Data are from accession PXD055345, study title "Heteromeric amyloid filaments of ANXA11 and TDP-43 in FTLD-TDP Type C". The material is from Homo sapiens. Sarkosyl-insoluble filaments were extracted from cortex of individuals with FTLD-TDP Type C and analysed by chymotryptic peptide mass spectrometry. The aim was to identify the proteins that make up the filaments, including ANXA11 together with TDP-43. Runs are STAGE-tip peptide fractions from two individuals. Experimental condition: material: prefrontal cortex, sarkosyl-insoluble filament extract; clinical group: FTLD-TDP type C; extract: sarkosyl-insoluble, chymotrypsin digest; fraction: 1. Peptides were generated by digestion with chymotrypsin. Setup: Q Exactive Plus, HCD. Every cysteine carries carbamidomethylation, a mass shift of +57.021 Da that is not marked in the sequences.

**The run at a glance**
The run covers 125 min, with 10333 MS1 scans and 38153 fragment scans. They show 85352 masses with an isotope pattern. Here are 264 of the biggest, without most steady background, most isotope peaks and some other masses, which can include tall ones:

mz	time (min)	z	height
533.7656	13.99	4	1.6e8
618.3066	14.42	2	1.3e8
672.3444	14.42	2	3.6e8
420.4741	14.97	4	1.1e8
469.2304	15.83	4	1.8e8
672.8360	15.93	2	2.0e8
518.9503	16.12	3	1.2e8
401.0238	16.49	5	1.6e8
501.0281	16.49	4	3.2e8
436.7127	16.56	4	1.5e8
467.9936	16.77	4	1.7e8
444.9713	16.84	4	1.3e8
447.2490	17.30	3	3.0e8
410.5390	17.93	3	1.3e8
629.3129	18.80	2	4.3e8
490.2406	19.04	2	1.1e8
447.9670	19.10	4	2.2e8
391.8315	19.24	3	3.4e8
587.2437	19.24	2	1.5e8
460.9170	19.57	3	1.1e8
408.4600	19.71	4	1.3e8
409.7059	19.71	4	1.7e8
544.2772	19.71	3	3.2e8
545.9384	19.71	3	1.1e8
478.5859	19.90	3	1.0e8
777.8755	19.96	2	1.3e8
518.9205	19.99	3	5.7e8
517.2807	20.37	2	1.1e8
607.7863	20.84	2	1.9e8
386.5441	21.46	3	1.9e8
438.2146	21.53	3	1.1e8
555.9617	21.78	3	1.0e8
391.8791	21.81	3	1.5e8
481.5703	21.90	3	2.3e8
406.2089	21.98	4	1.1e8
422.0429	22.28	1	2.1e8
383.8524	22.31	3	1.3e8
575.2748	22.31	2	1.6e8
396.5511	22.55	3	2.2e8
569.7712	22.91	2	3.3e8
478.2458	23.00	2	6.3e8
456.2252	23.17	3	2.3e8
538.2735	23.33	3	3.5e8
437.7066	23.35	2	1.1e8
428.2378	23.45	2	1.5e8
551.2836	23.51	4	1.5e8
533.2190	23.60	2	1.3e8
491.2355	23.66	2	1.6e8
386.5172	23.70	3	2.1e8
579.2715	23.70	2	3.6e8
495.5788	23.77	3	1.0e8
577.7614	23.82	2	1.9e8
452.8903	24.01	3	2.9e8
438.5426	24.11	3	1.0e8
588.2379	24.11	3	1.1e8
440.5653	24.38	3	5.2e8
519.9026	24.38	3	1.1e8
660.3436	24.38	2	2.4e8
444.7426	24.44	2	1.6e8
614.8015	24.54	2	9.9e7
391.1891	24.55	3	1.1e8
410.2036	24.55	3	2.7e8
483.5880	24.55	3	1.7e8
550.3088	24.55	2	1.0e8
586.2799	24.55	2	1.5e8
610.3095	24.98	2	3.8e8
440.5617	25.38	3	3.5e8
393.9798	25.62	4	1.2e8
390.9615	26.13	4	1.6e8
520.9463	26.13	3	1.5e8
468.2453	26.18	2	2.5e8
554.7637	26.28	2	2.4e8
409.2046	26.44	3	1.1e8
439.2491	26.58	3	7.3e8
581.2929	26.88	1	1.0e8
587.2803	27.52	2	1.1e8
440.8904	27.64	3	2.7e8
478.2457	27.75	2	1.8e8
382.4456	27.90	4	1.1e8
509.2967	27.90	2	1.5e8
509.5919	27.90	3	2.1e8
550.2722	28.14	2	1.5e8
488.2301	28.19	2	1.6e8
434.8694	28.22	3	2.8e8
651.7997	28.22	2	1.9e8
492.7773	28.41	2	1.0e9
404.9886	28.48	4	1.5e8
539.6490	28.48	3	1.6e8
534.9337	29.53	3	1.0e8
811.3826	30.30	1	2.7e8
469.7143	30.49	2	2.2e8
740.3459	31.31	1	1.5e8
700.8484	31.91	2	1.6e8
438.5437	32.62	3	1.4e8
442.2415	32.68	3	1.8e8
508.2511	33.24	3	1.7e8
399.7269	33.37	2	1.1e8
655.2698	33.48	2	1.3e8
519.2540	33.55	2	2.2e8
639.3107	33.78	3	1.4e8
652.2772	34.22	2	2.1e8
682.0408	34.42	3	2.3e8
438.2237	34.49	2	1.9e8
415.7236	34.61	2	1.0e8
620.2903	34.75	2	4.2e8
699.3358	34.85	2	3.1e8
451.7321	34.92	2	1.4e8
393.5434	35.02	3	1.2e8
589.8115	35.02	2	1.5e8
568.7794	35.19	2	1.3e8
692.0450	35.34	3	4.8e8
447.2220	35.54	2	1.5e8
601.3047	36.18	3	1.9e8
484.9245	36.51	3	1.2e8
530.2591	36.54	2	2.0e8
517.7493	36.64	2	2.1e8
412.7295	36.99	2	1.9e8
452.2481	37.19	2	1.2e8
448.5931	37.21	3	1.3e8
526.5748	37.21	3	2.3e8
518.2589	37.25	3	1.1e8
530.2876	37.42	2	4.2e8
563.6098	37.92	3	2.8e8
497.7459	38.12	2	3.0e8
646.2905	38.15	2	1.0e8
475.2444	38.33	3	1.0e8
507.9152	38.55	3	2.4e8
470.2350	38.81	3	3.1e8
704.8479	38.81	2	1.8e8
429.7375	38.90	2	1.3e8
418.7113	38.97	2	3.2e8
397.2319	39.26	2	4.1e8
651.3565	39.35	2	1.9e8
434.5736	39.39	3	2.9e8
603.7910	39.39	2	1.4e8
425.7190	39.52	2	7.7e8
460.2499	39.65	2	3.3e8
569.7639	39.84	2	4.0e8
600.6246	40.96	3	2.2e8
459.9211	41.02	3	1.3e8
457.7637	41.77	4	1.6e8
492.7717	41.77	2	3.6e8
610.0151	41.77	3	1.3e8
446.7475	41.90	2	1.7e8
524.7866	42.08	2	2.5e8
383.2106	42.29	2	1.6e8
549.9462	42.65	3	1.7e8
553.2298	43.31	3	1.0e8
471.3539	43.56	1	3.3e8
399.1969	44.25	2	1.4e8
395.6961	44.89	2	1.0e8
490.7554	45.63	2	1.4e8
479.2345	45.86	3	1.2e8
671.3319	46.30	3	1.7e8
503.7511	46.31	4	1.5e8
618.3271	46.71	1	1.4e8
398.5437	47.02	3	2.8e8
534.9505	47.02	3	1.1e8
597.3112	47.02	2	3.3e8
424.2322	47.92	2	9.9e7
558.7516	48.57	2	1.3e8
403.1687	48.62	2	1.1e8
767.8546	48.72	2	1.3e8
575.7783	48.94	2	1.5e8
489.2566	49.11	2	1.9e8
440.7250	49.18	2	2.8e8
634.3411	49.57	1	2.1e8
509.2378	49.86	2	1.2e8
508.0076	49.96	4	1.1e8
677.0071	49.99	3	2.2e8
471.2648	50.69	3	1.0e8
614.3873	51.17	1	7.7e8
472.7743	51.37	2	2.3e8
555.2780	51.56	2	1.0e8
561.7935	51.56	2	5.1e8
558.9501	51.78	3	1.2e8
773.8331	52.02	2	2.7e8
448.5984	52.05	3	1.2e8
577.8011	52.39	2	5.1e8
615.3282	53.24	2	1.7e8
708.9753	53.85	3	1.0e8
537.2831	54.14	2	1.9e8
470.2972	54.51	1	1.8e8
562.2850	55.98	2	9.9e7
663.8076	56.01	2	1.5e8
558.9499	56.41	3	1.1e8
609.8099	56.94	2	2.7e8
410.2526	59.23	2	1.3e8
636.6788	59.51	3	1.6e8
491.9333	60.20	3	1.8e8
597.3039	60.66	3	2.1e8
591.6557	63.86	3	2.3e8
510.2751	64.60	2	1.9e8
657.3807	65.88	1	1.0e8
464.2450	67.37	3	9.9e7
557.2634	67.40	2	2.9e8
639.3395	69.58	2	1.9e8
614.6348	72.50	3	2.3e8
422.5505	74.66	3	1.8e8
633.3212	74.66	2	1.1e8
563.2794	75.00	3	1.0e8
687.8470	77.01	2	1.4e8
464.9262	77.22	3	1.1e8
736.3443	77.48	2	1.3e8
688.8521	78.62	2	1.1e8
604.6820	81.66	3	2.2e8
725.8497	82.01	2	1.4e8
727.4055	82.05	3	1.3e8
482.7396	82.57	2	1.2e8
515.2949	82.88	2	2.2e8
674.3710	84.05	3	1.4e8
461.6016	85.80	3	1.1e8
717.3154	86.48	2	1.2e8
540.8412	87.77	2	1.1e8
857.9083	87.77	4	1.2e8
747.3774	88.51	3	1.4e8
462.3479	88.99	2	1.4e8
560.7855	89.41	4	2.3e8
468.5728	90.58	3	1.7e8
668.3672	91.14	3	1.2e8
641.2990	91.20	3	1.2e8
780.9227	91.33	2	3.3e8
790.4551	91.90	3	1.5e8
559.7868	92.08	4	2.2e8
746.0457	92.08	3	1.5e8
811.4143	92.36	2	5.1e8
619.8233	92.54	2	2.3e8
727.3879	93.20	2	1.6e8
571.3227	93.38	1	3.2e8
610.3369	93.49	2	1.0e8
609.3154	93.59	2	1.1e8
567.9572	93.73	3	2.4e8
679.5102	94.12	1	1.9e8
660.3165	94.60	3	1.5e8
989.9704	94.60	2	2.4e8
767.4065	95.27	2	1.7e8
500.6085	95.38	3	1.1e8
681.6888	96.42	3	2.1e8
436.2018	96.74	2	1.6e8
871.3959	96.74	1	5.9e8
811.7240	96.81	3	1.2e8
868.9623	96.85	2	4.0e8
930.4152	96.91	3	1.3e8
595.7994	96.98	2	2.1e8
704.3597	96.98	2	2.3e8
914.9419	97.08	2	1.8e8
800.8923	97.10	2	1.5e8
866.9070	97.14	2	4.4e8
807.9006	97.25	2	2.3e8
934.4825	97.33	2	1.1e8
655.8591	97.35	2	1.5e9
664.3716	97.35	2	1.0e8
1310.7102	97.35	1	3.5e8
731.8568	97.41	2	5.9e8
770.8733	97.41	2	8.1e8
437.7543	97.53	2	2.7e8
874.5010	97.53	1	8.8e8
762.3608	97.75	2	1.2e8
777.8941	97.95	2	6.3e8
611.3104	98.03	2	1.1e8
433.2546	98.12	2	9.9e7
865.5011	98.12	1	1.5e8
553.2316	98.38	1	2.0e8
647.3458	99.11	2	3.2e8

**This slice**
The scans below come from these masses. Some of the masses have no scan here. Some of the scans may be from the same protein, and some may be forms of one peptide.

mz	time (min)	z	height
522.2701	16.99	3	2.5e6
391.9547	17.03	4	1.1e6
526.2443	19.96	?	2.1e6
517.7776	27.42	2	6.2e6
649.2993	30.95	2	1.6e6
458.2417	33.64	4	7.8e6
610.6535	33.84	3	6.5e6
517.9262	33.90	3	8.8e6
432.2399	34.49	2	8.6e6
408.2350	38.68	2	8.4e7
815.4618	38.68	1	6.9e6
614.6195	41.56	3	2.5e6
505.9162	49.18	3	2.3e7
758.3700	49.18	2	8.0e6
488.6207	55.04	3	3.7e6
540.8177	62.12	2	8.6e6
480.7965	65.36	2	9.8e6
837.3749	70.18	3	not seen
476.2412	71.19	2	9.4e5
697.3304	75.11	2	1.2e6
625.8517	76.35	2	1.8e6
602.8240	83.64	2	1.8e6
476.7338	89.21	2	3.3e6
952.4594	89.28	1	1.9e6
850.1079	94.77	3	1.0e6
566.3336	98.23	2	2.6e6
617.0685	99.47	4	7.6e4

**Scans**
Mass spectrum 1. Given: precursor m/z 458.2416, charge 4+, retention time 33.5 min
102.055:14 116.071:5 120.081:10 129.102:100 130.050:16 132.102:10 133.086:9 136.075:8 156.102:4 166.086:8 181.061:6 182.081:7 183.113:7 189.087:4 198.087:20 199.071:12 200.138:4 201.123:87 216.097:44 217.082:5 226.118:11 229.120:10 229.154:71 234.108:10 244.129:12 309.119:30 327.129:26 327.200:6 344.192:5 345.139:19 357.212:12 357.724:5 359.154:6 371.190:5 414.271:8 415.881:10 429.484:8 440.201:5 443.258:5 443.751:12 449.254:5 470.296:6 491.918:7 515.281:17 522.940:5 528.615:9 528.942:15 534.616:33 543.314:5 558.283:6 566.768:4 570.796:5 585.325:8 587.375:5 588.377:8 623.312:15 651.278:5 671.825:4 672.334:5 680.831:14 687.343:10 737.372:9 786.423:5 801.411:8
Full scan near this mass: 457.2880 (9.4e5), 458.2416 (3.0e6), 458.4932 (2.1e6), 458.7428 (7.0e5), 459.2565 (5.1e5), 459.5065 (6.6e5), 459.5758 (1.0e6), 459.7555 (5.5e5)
Match: DIKLDSEDKDKEGKPL
Confidence: very high, 99%
Source protein: Elongation factor 2 (EEF2, P13639)
Peaks accounted for:
- 132.102: y1+
- 229.154: y2+
- 414.271: y4+
- 543.314: y5+
- 515.281: y9++
- 623.312: y11++
- 415.881: y11+++
- 680.831: y12++
- 737.372: y13++
- 491.918: y13+++
- 429.484: y15++++
- 229.120: b2+
- 357.212: b3+
- 470.296: b4+
- 585.325: b5+
- 327.200: y6-H2O++
- 449.254: y8-NH3++
- 570.796: y10-H2O++
- 671.825: y12-H2O++
- 201.123: a2+
- 189.087: int SE-CO
- 199.071: int SE-H2O
- 217.082: int SE
- 244.129: int DK
- 359.154: int DKD
- 443.258: int KEGK
- 102.055: imm E

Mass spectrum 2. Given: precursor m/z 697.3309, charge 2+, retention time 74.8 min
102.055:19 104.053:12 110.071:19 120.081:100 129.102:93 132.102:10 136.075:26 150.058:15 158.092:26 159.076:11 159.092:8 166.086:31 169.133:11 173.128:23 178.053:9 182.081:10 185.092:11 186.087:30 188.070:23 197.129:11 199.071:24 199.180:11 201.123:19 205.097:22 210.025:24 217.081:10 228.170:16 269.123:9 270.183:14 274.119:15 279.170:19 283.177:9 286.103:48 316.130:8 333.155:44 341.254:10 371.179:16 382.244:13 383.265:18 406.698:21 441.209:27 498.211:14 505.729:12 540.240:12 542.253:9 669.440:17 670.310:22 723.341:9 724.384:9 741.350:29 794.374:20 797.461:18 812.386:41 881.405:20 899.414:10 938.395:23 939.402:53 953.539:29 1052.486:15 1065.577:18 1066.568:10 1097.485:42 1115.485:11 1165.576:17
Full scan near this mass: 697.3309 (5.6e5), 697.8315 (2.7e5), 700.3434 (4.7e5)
Match: TPSGQAGAAASESLF
Confidence: very high, 99%
Source protein: Fructose-bisphosphate aldolase A (ALDOA, P04075)
Peaks accounted for:
- 166.086: y1+
- 279.170: y2+
- 542.253: b6+
- 670.310: b8+
- 741.350: b9+
- 812.386: b10+
- 899.414: b11+
- 1115.485: b13+
- 723.341: b9-H2O+
- 794.374: b10-H2O+
- 881.405: b11-H2O+
- 1097.485: b13-H2O+
- 441.209: int PSGQA
- 102.055: imm E
- 120.081: imm F

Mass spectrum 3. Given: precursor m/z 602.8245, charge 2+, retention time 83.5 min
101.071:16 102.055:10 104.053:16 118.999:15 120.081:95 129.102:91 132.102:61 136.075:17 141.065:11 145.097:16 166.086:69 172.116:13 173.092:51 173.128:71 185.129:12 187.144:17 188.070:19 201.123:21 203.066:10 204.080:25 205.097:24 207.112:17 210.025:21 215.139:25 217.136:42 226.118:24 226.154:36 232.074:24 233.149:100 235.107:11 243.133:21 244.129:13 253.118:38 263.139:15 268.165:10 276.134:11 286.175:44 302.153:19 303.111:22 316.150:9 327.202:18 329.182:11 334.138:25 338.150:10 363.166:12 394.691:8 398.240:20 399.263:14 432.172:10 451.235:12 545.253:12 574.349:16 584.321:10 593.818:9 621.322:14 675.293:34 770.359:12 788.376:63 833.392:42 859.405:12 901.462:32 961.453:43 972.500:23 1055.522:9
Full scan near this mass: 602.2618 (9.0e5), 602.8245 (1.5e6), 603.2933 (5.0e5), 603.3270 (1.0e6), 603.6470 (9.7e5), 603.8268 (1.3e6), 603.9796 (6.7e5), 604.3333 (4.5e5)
Match: DKSSEQILATL
Confidence: very high, 99%
Source protein: Pre-mRNA-processing factor 19 (PRPF19, Q9UMS4)
Peaks accounted for:
- 132.102: y1+
- 233.149: y2+
- 244.129: b2+
- 675.293: b6+
- 338.150: b6++
- 788.376: b7+
- 394.691: b7++
- 901.462: b8+
- 451.235: b8++
- 972.500: b9+
- 215.139: y2-H2O+
- 286.175: y3-H2O+
- 399.263: y4-H2O+
- 226.118: b2-H2O+
- 593.818: parent-H2O++
- 432.172: int SSEQ
- 101.071: imm Q
- 102.055: imm E

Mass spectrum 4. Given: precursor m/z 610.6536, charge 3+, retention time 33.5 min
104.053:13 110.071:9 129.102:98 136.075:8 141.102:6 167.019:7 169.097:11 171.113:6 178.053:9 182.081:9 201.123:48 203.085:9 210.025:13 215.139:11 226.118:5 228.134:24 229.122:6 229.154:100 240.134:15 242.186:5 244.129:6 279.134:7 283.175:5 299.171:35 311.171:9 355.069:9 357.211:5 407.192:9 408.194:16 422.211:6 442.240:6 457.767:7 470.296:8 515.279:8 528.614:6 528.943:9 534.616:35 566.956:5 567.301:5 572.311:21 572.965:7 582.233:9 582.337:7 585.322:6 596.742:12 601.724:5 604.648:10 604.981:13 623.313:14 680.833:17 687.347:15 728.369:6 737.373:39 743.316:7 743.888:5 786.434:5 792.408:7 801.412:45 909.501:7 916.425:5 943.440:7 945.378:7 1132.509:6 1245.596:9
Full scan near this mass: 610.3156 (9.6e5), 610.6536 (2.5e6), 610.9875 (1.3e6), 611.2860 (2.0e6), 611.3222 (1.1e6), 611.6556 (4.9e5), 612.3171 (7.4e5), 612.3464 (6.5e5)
The same neutral mass as scan 1, in a different charge state and at about the same time. The peaks in common include that scan's b3+, b4+, b5+, y2+, y9++, y11++, y12++ and y13++.
Match: DIKLDSEDKDKEGKPL
Confidence: very high, 99%
Source protein: Elongation factor 2 (EEF2, P13639)
Peaks accounted for:
- 229.154: y2+
- 786.434: y7+
- 457.767: y8++
- 515.279: y9++
- 623.313: y11++
- 680.833: y12++
- 737.373: y13++
- 534.616: y14+++
- 572.311: y15+++
- 357.211: b3+
- 470.296: b4+
- 585.322: b5+
- 916.425: b8+
- 728.369: y13-H2O++
- 201.123: a2+
- 604.648: parent-H2O+++
- 604.981: parent-NH3+++
- 283.175: int GKP

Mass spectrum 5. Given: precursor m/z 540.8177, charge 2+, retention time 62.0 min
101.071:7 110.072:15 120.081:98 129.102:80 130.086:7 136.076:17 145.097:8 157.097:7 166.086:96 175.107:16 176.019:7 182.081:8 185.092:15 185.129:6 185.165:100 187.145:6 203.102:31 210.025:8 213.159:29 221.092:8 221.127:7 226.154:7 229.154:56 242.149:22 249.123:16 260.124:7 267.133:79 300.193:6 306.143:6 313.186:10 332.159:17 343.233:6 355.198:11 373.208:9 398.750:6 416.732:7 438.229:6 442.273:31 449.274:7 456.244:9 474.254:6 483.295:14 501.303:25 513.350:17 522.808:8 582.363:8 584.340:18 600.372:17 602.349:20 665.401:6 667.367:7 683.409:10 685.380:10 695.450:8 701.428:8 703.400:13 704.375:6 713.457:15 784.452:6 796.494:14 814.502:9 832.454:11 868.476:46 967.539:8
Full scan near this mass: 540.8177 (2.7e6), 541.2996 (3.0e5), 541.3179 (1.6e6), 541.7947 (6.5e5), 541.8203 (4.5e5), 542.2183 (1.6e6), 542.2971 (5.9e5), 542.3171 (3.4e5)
Match: LVKTGTITTF
Confidence: very high, 99%
Source protein: Elongation factor 2 (EEF2, P13639)
Peaks accounted for:
- 166.086: y1+
- 267.133: y2+
- 868.476: y8+
- 967.539: y9+
- 213.159: b2+
- 600.372: b6+
- 713.457: b7+
- 814.502: b8+
- 249.123: y2-H2O+
- 582.363: b6-H2O+
- 695.450: b7-H2O+
- 796.494: b8-H2O+
- 398.750: b8-H2O++
- 449.274: b9-H2O++
- 185.165: a2+
- 175.107: int TT-CO
- 185.092: int TT-H2O
- 203.102: int TT
- 260.124: int TGT
- 373.208: int TGTI
- 120.081: imm F

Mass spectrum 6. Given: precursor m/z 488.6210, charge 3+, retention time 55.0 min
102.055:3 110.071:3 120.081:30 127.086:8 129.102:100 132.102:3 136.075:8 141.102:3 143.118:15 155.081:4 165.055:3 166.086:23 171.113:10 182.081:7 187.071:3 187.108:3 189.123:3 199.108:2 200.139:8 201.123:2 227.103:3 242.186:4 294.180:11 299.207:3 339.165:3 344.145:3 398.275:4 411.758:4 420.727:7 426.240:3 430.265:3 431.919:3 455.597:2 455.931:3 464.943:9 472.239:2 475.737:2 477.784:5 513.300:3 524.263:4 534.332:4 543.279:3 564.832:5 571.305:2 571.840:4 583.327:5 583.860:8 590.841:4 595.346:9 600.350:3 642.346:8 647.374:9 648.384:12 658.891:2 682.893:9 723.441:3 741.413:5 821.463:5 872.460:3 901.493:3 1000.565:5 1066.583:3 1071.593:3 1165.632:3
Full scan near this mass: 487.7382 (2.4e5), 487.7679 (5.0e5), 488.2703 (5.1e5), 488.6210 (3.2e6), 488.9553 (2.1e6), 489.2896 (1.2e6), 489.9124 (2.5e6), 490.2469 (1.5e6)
Match: VAKVDEVKSTIKF
Confidence: very high, 99%
Source protein: Large ribosomal subunit protein uL1 (RPL10A, P62906)
Peaks accounted for:
- 166.086: y1+
- 294.180: y2+
- 595.346: y5+
- 723.441: y6+
- 411.758: y7++
- 1066.583: y9+
- 583.327: y10++
- 647.374: y11++
- 431.919: y11+++
- 682.893: y12++
- 455.597: y12+++
- 171.113: b2+
- 299.207: b3+
- 398.275: b4+
- 513.300: b5+
- 642.346: b6+
- 741.413: b7+
- 141.102: b3-H2O++
- 143.118: a2+
- 344.145: int VDE
- 430.265: int KSTI
- 472.239: int KVDE
- 102.055: imm E
- 120.081: imm F
- 455.931: y12+++ M+1

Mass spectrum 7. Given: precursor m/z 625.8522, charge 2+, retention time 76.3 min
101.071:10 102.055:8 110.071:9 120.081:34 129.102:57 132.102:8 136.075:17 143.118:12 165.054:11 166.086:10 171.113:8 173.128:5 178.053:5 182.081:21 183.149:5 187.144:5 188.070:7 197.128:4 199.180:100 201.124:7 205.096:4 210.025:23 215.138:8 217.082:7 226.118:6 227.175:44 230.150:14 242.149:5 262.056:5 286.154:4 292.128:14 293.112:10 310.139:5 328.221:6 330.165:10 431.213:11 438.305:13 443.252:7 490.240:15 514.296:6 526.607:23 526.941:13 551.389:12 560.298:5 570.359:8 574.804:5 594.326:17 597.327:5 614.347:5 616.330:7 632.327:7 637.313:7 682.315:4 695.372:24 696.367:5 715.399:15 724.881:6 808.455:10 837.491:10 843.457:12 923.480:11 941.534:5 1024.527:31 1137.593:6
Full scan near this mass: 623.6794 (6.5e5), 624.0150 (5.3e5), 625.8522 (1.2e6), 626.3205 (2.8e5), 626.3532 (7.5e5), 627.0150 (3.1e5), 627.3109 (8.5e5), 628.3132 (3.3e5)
Match: ILTDITKGVQY
Confidence: very high, 99%
Source protein: Elongation factor 2 (EEF2, P13639)
Peaks accounted for:
- 182.081: y1+
- 310.139: y2+
- 594.326: y5+
- 695.372: y6+
- 808.455: y7+
- 923.480: y8+
- 1024.527: y9+
- 227.175: b2+
- 328.221: b3+
- 443.252: b4+
- 292.128: y2-H2O+
- 293.112: y2-NH3+
- 199.180: a2+
- 330.165: int LTD
- 431.213: int TDIT
- 101.071: imm Q
- 136.075: imm Y

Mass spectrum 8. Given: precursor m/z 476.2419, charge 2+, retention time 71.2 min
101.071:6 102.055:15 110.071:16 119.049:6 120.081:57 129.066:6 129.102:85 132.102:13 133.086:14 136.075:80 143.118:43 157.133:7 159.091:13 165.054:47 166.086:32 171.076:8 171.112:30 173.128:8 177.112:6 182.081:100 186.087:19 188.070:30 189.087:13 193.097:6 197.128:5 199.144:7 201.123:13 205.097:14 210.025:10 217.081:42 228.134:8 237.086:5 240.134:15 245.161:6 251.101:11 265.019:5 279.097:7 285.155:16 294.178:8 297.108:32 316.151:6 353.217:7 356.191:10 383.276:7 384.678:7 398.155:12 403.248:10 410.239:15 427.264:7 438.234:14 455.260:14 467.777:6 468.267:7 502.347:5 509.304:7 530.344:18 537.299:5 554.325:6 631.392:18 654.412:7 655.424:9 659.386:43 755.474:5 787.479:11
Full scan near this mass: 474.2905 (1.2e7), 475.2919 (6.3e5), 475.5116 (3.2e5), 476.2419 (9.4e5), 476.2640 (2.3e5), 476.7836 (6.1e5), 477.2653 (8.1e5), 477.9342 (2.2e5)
Match: GLGQVVTDY
Confidence: very high, 99%
Source protein: Succinate dehydrogenase [ubiquinone] cytochrome b small subunit, mitochondrial (SDHD, O14521)
Peaks accounted for:
- 182.081: y1+
- 297.108: y2+
- 398.155: y3+
- 171.112: b2+
- 228.134: b3+
- 356.191: b4+
- 455.260: b5+
- 554.325: b6+
- 279.097: y2-H2O+
- 438.234: b5-NH3+
- 537.299: b6-NH3+
- 143.118: a2+
- 427.264: a5+
- 285.155: int GQV
- 316.151: int VTD
- 101.071: imm Q
- 136.075: imm Y
Looks chimeric with: RLIFEKF (2+, m/z 476.78): y1+ 166.086, y2+ 294.178, b3+ 383.276, b4+ 530.344, b5+ 659.386, b6+ 787.479

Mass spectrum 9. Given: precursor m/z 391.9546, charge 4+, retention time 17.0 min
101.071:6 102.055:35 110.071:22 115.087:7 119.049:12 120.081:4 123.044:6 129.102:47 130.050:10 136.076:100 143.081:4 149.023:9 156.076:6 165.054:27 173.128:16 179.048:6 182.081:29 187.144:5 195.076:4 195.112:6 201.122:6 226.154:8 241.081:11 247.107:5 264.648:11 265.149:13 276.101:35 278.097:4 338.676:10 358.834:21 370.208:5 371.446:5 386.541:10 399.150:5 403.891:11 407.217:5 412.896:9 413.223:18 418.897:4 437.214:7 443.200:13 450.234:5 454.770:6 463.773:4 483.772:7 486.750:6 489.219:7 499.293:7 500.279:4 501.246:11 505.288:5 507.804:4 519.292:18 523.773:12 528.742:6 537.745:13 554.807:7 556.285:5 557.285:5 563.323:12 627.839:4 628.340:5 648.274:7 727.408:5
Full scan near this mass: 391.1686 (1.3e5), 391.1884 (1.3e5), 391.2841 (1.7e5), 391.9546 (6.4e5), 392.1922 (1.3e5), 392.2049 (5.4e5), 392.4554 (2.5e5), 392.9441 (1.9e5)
Match: GGKKENLKAAQEEY
Confidence: very high, 99%
Source protein: Fructose-bisphosphate aldolase A (ALDOA, P04075)
Peaks accounted for:
- 182.081: y1+
- 500.279: b5+
- 727.408: b7+
- 463.773: b9++
- 499.293: b10++
- 563.323: b11++
- 627.839: b12++
- 418.897: b12+++
- 454.770: b9-H2O++
- 554.807: b11-NH3++
- 101.071: imm Q
- 102.055: imm E
- 136.076: imm Y
- 628.340: b12++ M+1

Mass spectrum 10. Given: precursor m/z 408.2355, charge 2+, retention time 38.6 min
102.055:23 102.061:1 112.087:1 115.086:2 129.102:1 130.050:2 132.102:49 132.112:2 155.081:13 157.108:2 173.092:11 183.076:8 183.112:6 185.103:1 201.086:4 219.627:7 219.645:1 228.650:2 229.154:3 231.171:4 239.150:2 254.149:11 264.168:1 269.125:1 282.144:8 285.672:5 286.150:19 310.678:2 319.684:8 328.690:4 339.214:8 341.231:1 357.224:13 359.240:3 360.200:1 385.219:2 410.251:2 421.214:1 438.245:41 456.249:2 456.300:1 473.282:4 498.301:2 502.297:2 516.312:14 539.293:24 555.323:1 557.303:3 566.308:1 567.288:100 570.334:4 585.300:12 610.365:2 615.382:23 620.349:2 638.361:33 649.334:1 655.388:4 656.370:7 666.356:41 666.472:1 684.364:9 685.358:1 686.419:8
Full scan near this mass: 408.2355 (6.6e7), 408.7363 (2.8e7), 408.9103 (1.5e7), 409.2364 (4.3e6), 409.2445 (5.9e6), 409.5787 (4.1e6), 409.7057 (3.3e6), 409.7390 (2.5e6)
Match: EAVREVL
Confidence: very high, 98%
Source protein: Large ribosomal subunit protein uL1 (RPL10A, P62906)
Peaks accounted for:
- 132.102: y1+
- 231.171: y2+
- 516.312: y4+
- 615.382: y5+
- 686.419: y6+
- 201.086: b2+
- 585.300: b5+
- 684.364: b6+
- 498.301: y4-H2O+
- 183.076: b2-H2O+
- 282.144: b3-H2O+
- 438.245: b4-H2O+
- 219.627: b4-H2O++
- 567.288: b5-H2O+
- 666.356: b6-H2O+
- 102.055: a1+
- 173.092: a2+
- 557.303: a5+
- 656.370: a6+
- 286.150: int RE
- 385.219: int VRE
- 112.087: imm R-NH3

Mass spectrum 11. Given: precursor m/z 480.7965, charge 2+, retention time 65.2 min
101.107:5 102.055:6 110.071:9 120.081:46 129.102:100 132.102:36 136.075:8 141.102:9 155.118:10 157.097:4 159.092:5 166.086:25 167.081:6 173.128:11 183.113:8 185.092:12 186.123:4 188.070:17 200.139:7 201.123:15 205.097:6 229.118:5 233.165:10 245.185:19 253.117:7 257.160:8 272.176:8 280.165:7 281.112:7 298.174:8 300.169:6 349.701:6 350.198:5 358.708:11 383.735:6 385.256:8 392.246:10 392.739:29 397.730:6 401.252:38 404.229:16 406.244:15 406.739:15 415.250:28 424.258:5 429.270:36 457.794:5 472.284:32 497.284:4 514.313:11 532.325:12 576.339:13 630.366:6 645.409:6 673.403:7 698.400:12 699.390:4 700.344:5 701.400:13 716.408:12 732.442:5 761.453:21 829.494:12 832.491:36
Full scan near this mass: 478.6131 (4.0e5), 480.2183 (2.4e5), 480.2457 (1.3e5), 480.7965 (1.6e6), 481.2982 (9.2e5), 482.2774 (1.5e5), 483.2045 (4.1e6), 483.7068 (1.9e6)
Match: KAGKFPSLL
Confidence: very high, 99%
Source protein: Large ribosomal subunit protein uL1 (RPL10A, P62906)
Peaks accounted for:
- 132.102: y1+
- 245.185: y2+
- 429.270: y4+
- 576.339: y5+
- 761.453: y7+
- 832.491: y8+
- 200.139: b2+
- 257.160: b3+
- 385.256: b4+
- 532.325: b5+
- 716.408: b7+
- 358.708: b7++
- 829.494: b8+
- 415.250: b8++
- 183.113: b2-NH3+
- 514.313: b5-H2O+
- 698.400: b7-H2O+
- 349.701: b7-H2O++
- 350.198: b7-NH3++
- 406.244: b8-H2O++
- 406.739: b8-NH3++
- 101.107: a1+
- 472.284: parent-NH3++
- 157.097: int PS-CO
- 167.081: int PS-H2O
- 173.128: int SL-CO
- 185.092: int PS
- 186.123: int GK
- 201.123: int SL
- 280.165: int PSL-H2O
- 298.174: int PSL
- 404.229: int AGKF
- 120.081: imm F

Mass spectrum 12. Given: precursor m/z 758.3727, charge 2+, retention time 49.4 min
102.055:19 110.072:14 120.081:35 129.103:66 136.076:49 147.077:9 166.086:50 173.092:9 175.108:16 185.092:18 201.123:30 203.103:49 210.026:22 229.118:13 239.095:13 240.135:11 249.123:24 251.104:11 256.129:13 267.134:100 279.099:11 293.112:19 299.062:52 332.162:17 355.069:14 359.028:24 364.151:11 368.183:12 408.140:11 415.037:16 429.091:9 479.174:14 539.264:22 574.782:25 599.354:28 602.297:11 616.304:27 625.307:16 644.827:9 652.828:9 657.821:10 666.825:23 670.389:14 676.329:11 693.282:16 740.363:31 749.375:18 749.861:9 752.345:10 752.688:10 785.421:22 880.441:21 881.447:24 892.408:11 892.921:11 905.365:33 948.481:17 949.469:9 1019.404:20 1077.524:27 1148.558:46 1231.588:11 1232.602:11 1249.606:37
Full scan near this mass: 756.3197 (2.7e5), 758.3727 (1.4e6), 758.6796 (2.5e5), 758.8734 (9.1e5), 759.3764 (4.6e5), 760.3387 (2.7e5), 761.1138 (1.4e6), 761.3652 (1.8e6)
Match: KKNEVADYEATTF
Confidence: very high, 99%
Source protein: Translocon-associated protein subunit gamma (SSR3, Q9UNL2)
Peaks accounted for:
- 166.086: y1+
- 267.134: y2+
- 368.183: y3+
- 599.354: b5+
- 670.389: b6+
- 785.421: b7+
- 948.481: b8+
- 1077.524: b9+
- 539.264: b9++
- 1148.558: b10+
- 574.782: b10++
- 1249.606: b11+
- 625.307: b11++
- 249.123: y2-H2O+
- 1231.588: b11-H2O+
- 616.304: b11-H2O++
- 666.825: b12-H2O++
- 749.861: parent-NH3++
- 173.092: int AT
- 175.108: int TT-CO
- 185.092: int TT-H2O
- 201.123: int EV-CO
- 203.103: int TT
- 229.118: int EV
- 251.104: int DY-CO
- 279.099: int DY
- 293.112: int YE
- 364.151: int YEA
- 408.140: int DYE
- 479.174: int ADYE
- 102.055: imm E
- 120.081: imm F
- 136.076: imm Y
- 1232.602: b11-H2O+ M+1

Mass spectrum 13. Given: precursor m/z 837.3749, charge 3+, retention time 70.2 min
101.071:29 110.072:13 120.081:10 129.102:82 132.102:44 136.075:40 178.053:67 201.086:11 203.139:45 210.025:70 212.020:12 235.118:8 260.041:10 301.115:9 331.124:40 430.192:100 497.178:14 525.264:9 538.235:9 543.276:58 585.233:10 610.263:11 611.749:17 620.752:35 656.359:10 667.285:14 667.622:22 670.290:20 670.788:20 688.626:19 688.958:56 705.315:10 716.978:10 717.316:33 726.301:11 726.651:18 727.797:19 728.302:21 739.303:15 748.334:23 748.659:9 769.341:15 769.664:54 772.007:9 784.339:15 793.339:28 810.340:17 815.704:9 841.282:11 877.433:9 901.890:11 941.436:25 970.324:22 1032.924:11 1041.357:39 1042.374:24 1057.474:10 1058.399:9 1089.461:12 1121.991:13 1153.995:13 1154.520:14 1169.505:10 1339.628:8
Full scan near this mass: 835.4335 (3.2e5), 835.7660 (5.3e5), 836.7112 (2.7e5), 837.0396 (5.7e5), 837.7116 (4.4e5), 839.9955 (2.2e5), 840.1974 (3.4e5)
Match: GDQQHCDEAKAVDIPHM(+15.99)DIEAL selected as M+2
Confidence: high, 95%
Source protein: Large ribosomal subunit protein uL1 (RPL10A, P62906)
Peaks accounted for:
- 132.102: y1+
- 203.139: y2+
- 941.436: y8+
- 301.115: b3+
- 841.282: b7+
- 970.324: b8+
- 1041.357: b9+
- 585.233: b10++
- 620.752: b11++
- 670.290: b12++
- 727.797: b13++
- 784.339: b14++
- 877.433: y8-CH4SO+
- 611.749: b11-H2O++
- 497.178: int PHM(+15.99)D
- 610.263: int PHM(+15.99)DI
- 739.303: int PHM(+15.99)DIE
- 101.071: imm Q
- 110.072: imm H
- 670.788: b12++ M+1
- 728.302: b13++ M+1

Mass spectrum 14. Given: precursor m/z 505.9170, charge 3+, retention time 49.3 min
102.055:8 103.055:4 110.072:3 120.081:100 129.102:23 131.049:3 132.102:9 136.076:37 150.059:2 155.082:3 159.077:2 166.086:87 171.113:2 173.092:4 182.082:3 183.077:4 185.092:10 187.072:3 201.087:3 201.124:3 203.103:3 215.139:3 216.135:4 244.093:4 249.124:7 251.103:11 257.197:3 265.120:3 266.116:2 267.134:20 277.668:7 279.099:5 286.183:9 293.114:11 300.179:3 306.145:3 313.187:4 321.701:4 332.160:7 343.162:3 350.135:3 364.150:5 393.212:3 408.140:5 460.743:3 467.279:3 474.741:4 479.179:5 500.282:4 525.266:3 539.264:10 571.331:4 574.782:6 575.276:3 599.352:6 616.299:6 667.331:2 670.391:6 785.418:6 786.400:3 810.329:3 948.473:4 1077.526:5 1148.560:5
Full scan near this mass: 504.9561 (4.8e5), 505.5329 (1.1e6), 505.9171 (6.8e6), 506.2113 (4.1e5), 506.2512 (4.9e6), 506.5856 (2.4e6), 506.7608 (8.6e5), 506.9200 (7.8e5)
The same neutral mass as scan 12, at another charge and at about the same time. Shared peaks include scan 12's b7+, b8+, b9+, b9++, b10+, b10++, y1+ and y2+.
Match: KKNEVADYEATTF
Confidence: very high, 99%
Source protein: Translocon-associated protein subunit gamma (SSR3, Q9UNL2)
Peaks accounted for:
- 166.086: y1+
- 267.134: y2+
- 257.197: b2+
- 129.102: b2++
- 500.282: b4+
- 599.352: b5+
- 300.179: b5++
- 670.391: b6+
- 785.418: b7+
- 393.212: b7++
- 948.473: b8+
- 474.741: b8++
- 1077.526: b9+
- 539.264: b9++
- 1148.560: b10+
- 574.782: b10++
- 249.124: y2-H2O+
- 616.299: b11-H2O++
- 155.082: int AT-H2O
- 159.077: int AD-CO
- 171.113: int VA
- 173.092: int AT
- 183.077: int EA-H2O
- 185.092: int TT-H2O
- 187.072: int AD
- 201.087: int EA
- 203.103: int TT
- 244.093: int NE
- 251.103: int DY-CO
- 265.120: int YE-CO
- 279.099: int DY
- 293.114: int YE
- 343.162: int NEV
- 350.135: int ADY
- 364.150: int YEA
- 408.140: int DYE
- 479.179: int ADYE
- 102.055: imm E
- 120.081: imm F
- 136.076: imm Y

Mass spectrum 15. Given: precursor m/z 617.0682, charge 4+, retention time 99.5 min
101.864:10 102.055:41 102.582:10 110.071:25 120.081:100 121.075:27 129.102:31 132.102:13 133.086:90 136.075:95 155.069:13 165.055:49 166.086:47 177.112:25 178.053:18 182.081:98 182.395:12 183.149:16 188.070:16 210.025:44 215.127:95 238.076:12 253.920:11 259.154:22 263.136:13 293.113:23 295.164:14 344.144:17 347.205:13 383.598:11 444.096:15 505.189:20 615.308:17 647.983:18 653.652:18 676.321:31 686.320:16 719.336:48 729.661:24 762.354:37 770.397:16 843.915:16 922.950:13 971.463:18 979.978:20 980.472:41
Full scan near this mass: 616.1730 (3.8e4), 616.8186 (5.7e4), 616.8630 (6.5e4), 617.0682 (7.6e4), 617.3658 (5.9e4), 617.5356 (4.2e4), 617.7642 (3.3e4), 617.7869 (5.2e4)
Match: none found

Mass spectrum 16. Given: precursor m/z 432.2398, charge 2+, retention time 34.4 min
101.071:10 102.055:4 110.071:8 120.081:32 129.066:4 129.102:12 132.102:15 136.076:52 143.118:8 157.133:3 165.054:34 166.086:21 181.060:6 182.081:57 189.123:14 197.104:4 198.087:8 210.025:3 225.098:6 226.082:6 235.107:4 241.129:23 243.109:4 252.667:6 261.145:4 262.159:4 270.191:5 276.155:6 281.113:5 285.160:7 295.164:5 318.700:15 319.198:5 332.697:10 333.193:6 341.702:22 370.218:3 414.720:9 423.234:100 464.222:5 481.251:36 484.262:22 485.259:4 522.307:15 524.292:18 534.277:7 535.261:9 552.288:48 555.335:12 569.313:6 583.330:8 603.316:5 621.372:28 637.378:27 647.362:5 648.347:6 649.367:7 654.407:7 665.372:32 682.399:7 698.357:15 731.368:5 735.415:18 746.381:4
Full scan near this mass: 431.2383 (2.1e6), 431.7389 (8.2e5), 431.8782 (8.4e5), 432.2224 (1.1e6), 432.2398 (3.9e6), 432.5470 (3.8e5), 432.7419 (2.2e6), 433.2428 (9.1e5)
Match: QNVRALY
Confidence: very high, 99%
Source protein: Large ribosomal subunit protein uL1 (RPL10A, P62906)
Peaks accounted for:
- 182.081: y1+
- 295.164: y2+
- 522.307: y4+
- 621.372: y5+
- 735.415: y6+
- 243.109: b2+
- 569.313: b5+
- 285.160: b5++
- 682.399: b6+
- 341.702: b6++
- 225.098: b2-H2O+
- 226.082: b2-NH3+
- 481.251: b4-NH3+
- 241.129: b4-NH3++
- 552.288: b5-NH3+
- 276.155: b5-H2O++
- 665.372: b6-NH3+
- 332.697: b6-H2O++
- 333.193: b6-NH3++
- 101.071: a1+
- 654.407: a6+
- 423.234: parent-H2O++
- 370.218: int NVR
- 136.076: imm Y

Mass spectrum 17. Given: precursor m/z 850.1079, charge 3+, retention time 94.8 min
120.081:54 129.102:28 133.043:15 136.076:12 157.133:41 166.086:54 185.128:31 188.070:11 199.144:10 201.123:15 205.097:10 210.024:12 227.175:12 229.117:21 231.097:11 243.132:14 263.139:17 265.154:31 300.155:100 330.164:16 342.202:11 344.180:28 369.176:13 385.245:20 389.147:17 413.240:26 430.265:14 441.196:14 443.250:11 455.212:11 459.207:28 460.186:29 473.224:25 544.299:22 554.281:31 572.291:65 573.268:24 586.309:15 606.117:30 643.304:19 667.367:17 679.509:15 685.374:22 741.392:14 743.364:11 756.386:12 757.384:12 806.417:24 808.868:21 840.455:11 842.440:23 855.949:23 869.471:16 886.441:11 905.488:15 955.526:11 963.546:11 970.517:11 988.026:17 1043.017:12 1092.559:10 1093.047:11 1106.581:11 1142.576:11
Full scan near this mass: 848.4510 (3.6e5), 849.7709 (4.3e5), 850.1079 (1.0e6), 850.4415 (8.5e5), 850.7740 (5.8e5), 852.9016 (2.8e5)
Match: ALDLCPSDTNKILTGGADKNVVVF selected as M+1
Confidence: high, 90%
Source protein: Pre-mRNA-processing factor 19 (PRPF19, Q9UMS4)
Peaks accounted for:
- 166.086: y1+
- 265.154: y2+
- 1106.581: y11+
- 988.026: y19++
- 185.128: b2+
- 300.155: b3+
- 413.240: b4+
- 573.268: b5+
- 1043.017: b20++
- 1092.559: b21++
- 157.133: a2+
- 385.245: a4+
- 342.202: int LDL
- 389.147: int DLC
- 643.304: int PSDTNK
- 120.081: imm F
- 133.043: imm C(cam)

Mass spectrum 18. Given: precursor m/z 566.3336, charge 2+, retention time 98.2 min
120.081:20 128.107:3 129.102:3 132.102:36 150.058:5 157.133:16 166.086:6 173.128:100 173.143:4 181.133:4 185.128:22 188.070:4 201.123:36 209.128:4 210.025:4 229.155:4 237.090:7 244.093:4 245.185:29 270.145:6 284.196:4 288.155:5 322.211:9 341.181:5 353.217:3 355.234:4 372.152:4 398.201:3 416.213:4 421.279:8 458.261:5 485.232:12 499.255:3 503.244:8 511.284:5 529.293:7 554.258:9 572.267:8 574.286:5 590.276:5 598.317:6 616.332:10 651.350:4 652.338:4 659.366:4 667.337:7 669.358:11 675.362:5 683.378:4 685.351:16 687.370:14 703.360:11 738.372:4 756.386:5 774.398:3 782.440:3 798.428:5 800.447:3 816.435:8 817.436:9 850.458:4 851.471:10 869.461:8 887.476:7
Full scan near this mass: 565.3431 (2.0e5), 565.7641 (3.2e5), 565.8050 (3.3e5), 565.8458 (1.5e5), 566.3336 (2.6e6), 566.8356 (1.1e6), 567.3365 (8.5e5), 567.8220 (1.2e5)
Match: SISASSGLIALL
Confidence: high, 95%
Source protein: Translocon-associated protein subunit gamma (SSR3, Q9UNL2)
Peaks accounted for:
- 132.102: y1+
- 245.185: y2+
- 201.123: b2+
- 288.155: b3+
- 590.276: b7+
- 703.360: b8+
- 887.476: b10+
- 270.145: b3-H2O+
- 341.181: b4-H2O+
- 572.267: b7-H2O+
- 685.351: b8-H2O+
- 798.428: b9-H2O+
- 173.128: a2+
- 675.362: a8+
- 157.133: int IA-CO
- 185.128: int IA
- 284.196: int GLI
- 355.234: int GLIA

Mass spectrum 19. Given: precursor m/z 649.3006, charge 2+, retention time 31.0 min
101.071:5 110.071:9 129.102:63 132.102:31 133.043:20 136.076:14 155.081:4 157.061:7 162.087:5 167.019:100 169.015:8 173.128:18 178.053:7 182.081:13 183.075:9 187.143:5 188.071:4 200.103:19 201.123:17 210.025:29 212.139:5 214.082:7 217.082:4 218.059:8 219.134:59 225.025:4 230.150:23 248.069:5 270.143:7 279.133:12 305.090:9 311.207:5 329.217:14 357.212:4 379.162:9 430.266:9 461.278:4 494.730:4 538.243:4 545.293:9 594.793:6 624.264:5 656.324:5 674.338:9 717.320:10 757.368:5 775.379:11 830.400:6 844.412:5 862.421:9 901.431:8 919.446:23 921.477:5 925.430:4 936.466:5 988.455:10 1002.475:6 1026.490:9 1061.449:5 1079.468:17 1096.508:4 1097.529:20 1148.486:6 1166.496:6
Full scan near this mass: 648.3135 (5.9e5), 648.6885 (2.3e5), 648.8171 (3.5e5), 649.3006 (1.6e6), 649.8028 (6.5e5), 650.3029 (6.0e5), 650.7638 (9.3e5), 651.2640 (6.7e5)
Match: TKVTDETSGCSL
Confidence: very high, 99%
Source protein: Pre-mRNA-processing factor 19 (PRPF19, Q9UMS4)
Peaks accounted for:
- 132.102: y1+
- 219.134: y2+
- 379.162: y3+
- 624.264: y6+
- 230.150: b2+
- 329.217: b3+
- 430.266: b4+
- 545.293: b5+
- 674.338: b6+
- 775.379: b7+
- 862.421: b8+
- 1079.468: b10+
- 1166.496: b11+
- 201.123: y2-H2O+
- 212.139: b2-H2O+
- 311.207: b3-H2O+
- 656.324: b6-H2O+
- 757.368: b7-H2O+
- 844.412: b8-H2O+
- 901.431: b9-H2O+
- 1061.449: b10-H2O+
- 1148.486: b11-H2O+
- 305.090: int SGC
- 133.043: imm C(cam)

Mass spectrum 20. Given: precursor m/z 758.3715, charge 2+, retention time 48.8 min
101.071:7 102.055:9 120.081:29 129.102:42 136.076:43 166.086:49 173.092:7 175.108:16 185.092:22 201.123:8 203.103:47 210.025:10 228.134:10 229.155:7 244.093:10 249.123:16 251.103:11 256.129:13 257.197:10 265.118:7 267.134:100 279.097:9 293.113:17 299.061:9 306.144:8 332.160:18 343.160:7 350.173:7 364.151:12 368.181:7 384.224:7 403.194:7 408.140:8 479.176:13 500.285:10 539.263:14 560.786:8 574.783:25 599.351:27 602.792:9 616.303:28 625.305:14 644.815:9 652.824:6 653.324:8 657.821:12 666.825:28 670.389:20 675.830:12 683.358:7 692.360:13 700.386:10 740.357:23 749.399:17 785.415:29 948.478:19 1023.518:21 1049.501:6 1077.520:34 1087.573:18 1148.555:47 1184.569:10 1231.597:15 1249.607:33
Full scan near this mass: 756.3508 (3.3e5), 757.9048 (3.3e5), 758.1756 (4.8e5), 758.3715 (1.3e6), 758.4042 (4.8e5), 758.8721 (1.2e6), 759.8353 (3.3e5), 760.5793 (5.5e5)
The same neutral mass as scan 14, at another charge and at about the same time. The peaks in common include that scan's b7+, b8+, b9+, b9++, b10+, b10++, y1+ and y2+.
Match: KKNEVADYEATTF
Confidence: very high, 99%
Source protein: Translocon-associated protein subunit gamma (SSR3, Q9UNL2)
Peaks accounted for:
- 166.086: y1+
- 267.134: y2+
- 368.181: y3+
- 257.197: b2+
- 500.285: b4+
- 599.351: b5+
- 670.389: b6+
- 785.415: b7+
- 948.478: b8+
- 1077.520: b9+
- 539.263: b9++
- 1148.555: b10+
- 574.783: b10++
- 1249.607: b11+
- 625.305: b11++
- 675.830: b12++
- 249.123: y2-H2O+
- 350.173: y3-H2O+
- 1231.597: b11-H2O+
- 616.303: b11-H2O++
- 666.825: b12-H2O++
- 173.092: int AT
- 175.108: int TT-CO
- 185.092: int TT-H2O
- 203.103: int TT
- 244.093: int NE
- 251.103: int DY-CO
- 265.118: int YE-CO
- 279.097: int DY
- 293.113: int YE
- 343.160: int NEV
- 364.151: int YEA
- 408.140: int DYE
- 479.176: int ADYE
- 102.055: imm E
- 120.081: imm F
- 136.076: imm Y

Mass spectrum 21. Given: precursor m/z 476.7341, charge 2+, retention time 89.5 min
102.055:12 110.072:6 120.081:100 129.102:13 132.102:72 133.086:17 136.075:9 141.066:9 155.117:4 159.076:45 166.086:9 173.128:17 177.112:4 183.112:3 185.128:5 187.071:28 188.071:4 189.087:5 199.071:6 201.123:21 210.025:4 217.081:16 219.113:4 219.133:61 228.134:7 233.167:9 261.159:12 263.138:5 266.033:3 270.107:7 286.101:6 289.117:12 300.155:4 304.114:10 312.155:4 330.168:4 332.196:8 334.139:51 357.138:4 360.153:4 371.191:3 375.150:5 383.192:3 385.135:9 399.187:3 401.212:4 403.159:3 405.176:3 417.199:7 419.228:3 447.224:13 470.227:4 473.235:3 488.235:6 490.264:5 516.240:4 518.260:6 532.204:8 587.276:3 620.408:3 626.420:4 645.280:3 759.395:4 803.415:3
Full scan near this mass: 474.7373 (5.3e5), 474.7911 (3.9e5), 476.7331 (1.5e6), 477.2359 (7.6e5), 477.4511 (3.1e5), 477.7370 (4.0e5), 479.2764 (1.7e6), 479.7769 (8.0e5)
Match: DAFLASESL
Confidence: very high, 99%
Source protein: Large ribosomal subunit protein uL1 (RPL10A, P62906)
Peaks accounted for:
- 132.102: y1+
- 219.133: y2+
- 187.071: b2+
- 334.139: b3+
- 447.224: b4+
- 518.260: b5+
- 201.123: y2-H2O+
- 330.168: y3-H2O+
- 417.199: y4-H2O+
- 488.235: y5-H2O+
- 587.276: b6-H2O+
- 159.076: a2+
- 419.228: a4+
- 490.264: a5+
- 185.128: int LA
- 189.087: int SE-CO
- 199.071: int SE-H2O
- 217.081: int SE
- 219.113: int AF
- 261.159: int FL
- 286.101: int SES-H2O
- 304.114: int SES
- 332.196: int AFL
- 375.150: int ASES
- 102.055: imm E
- 120.081: imm F

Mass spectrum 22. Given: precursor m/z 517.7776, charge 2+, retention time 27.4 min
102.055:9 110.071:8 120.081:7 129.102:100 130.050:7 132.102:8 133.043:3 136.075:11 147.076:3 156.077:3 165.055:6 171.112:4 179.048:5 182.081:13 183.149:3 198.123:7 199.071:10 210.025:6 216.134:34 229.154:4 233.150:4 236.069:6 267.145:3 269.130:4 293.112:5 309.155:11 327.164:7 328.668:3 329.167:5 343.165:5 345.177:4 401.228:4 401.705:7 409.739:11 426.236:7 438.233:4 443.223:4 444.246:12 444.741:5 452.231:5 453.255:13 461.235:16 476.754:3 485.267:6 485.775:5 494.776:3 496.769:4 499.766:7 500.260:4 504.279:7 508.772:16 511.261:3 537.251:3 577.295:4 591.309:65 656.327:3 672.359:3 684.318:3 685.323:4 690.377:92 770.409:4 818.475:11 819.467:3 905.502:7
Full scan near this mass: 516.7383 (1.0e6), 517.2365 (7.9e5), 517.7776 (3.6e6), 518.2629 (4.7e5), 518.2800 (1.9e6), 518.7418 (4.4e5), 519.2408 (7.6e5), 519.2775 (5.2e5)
Match: (+42.01)-SSKVSRDTL
Confidence: very high, 99%
Source protein: Large ribosomal subunit protein uL1 (RPL10A, P62906)
Peaks accounted for:
- 132.102: y1+
- 233.150: y2+
- 504.279: y4+
- 591.309: y5+
- 690.377: y6+
- 818.475: y7+
- 409.739: y7++
- 905.502: y8+
- 453.255: y8++
- 130.050: b1+
- 345.177: b3+
- 444.246: b4+
- 401.705: b7++
- 452.231: b8++
- 672.359: y6-H2O+
- 401.228: y7-NH3++
- 444.741: y8-NH3++
- 199.071: b2-H2O+
- 327.164: b3-H2O+
- 426.236: b4-H2O+
- 443.223: b8-H2O++
- 102.055: a1+
- 508.772: parent-H2O++
- 198.123: int SK-H2O
- 216.134: int SK

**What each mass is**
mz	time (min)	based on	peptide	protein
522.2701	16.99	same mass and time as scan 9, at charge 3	GGKKENLKAAQEEY	ALDOA
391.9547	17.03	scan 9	GGKKENLKAAQEEY	ALDOA
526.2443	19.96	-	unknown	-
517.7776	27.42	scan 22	(+42.01)-SSKVSRDTL	RPL10A
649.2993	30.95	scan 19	TKVTDETSGCSL	PRPF19
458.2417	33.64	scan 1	DIKLDSEDKDKEGKPL	EEF2
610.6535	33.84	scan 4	DIKLDSEDKDKEGKPL	EEF2
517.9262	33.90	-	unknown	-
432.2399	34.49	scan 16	QNVRALY	RPL10A
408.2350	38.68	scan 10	EAVREVL	RPL10A
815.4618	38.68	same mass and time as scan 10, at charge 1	EAVREVL	RPL10A
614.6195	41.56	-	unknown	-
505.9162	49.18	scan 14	KKNEVADYEATTF	SSR3
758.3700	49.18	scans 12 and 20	KKNEVADYEATTF	SSR3
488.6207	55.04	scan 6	VAKVDEVKSTIKF	RPL10A
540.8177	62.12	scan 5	LVKTGTITTF	EEF2
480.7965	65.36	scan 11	KAGKFPSLL	RPL10A
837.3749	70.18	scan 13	GDQQHCDEAKAVDIPHM(+15.99)DIEAL selected as M+2	RPL10A
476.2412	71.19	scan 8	GLGQVVTDY	SDHD
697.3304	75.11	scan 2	TPSGQAGAAASESLF	ALDOA
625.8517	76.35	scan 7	ILTDITKGVQY	EEF2
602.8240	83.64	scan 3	DKSSEQILATL	PRPF19
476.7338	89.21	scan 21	DAFLASESL	RPL10A
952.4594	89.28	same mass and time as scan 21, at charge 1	DAFLASESL	RPL10A
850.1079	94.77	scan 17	ALDLCPSDTNKILTGGADKNVVVF selected as M+1	PRPF19
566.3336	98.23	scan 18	SISASSGLIALL	SSR3
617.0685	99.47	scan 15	unknown	-

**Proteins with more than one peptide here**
- Scans 1, 4, 5 and 7: 3 peptides of Elongation factor 2 (EEF2, P13639). These scans cover residues 320-335, 479-488 and 661-671 of its 858 residues.
- Scans 2 and 9: 2 peptides of Fructose-bisphosphate aldolase A (ALDOA, P04075). These scans cover residues 315-328 and 344-358 of its 364 residues.
- Scans 3, 17 and 19: 3 peptides of Pre-mRNA-processing factor 19 (PRPF19, Q9UMS4). These scans cover residues 226-260 and 342-353 of its 504 residues.
- Scans 6, 10, 11, 13, 16, 21 and 22: 7 peptides of Large ribosomal subunit protein uL1 (RPL10A, P62906). These scans cover residues 2-10, 12-18, 69-90, 108-116, 130-138, 145-157 and 199-205 of its 217 residues.
- Scans 12, 14, 18 and 20: 2 peptides of Translocon-associated protein subunit gamma (SSR3, Q9UNL2). These scans cover residues 124-136 and 169-180 of its 185 residues.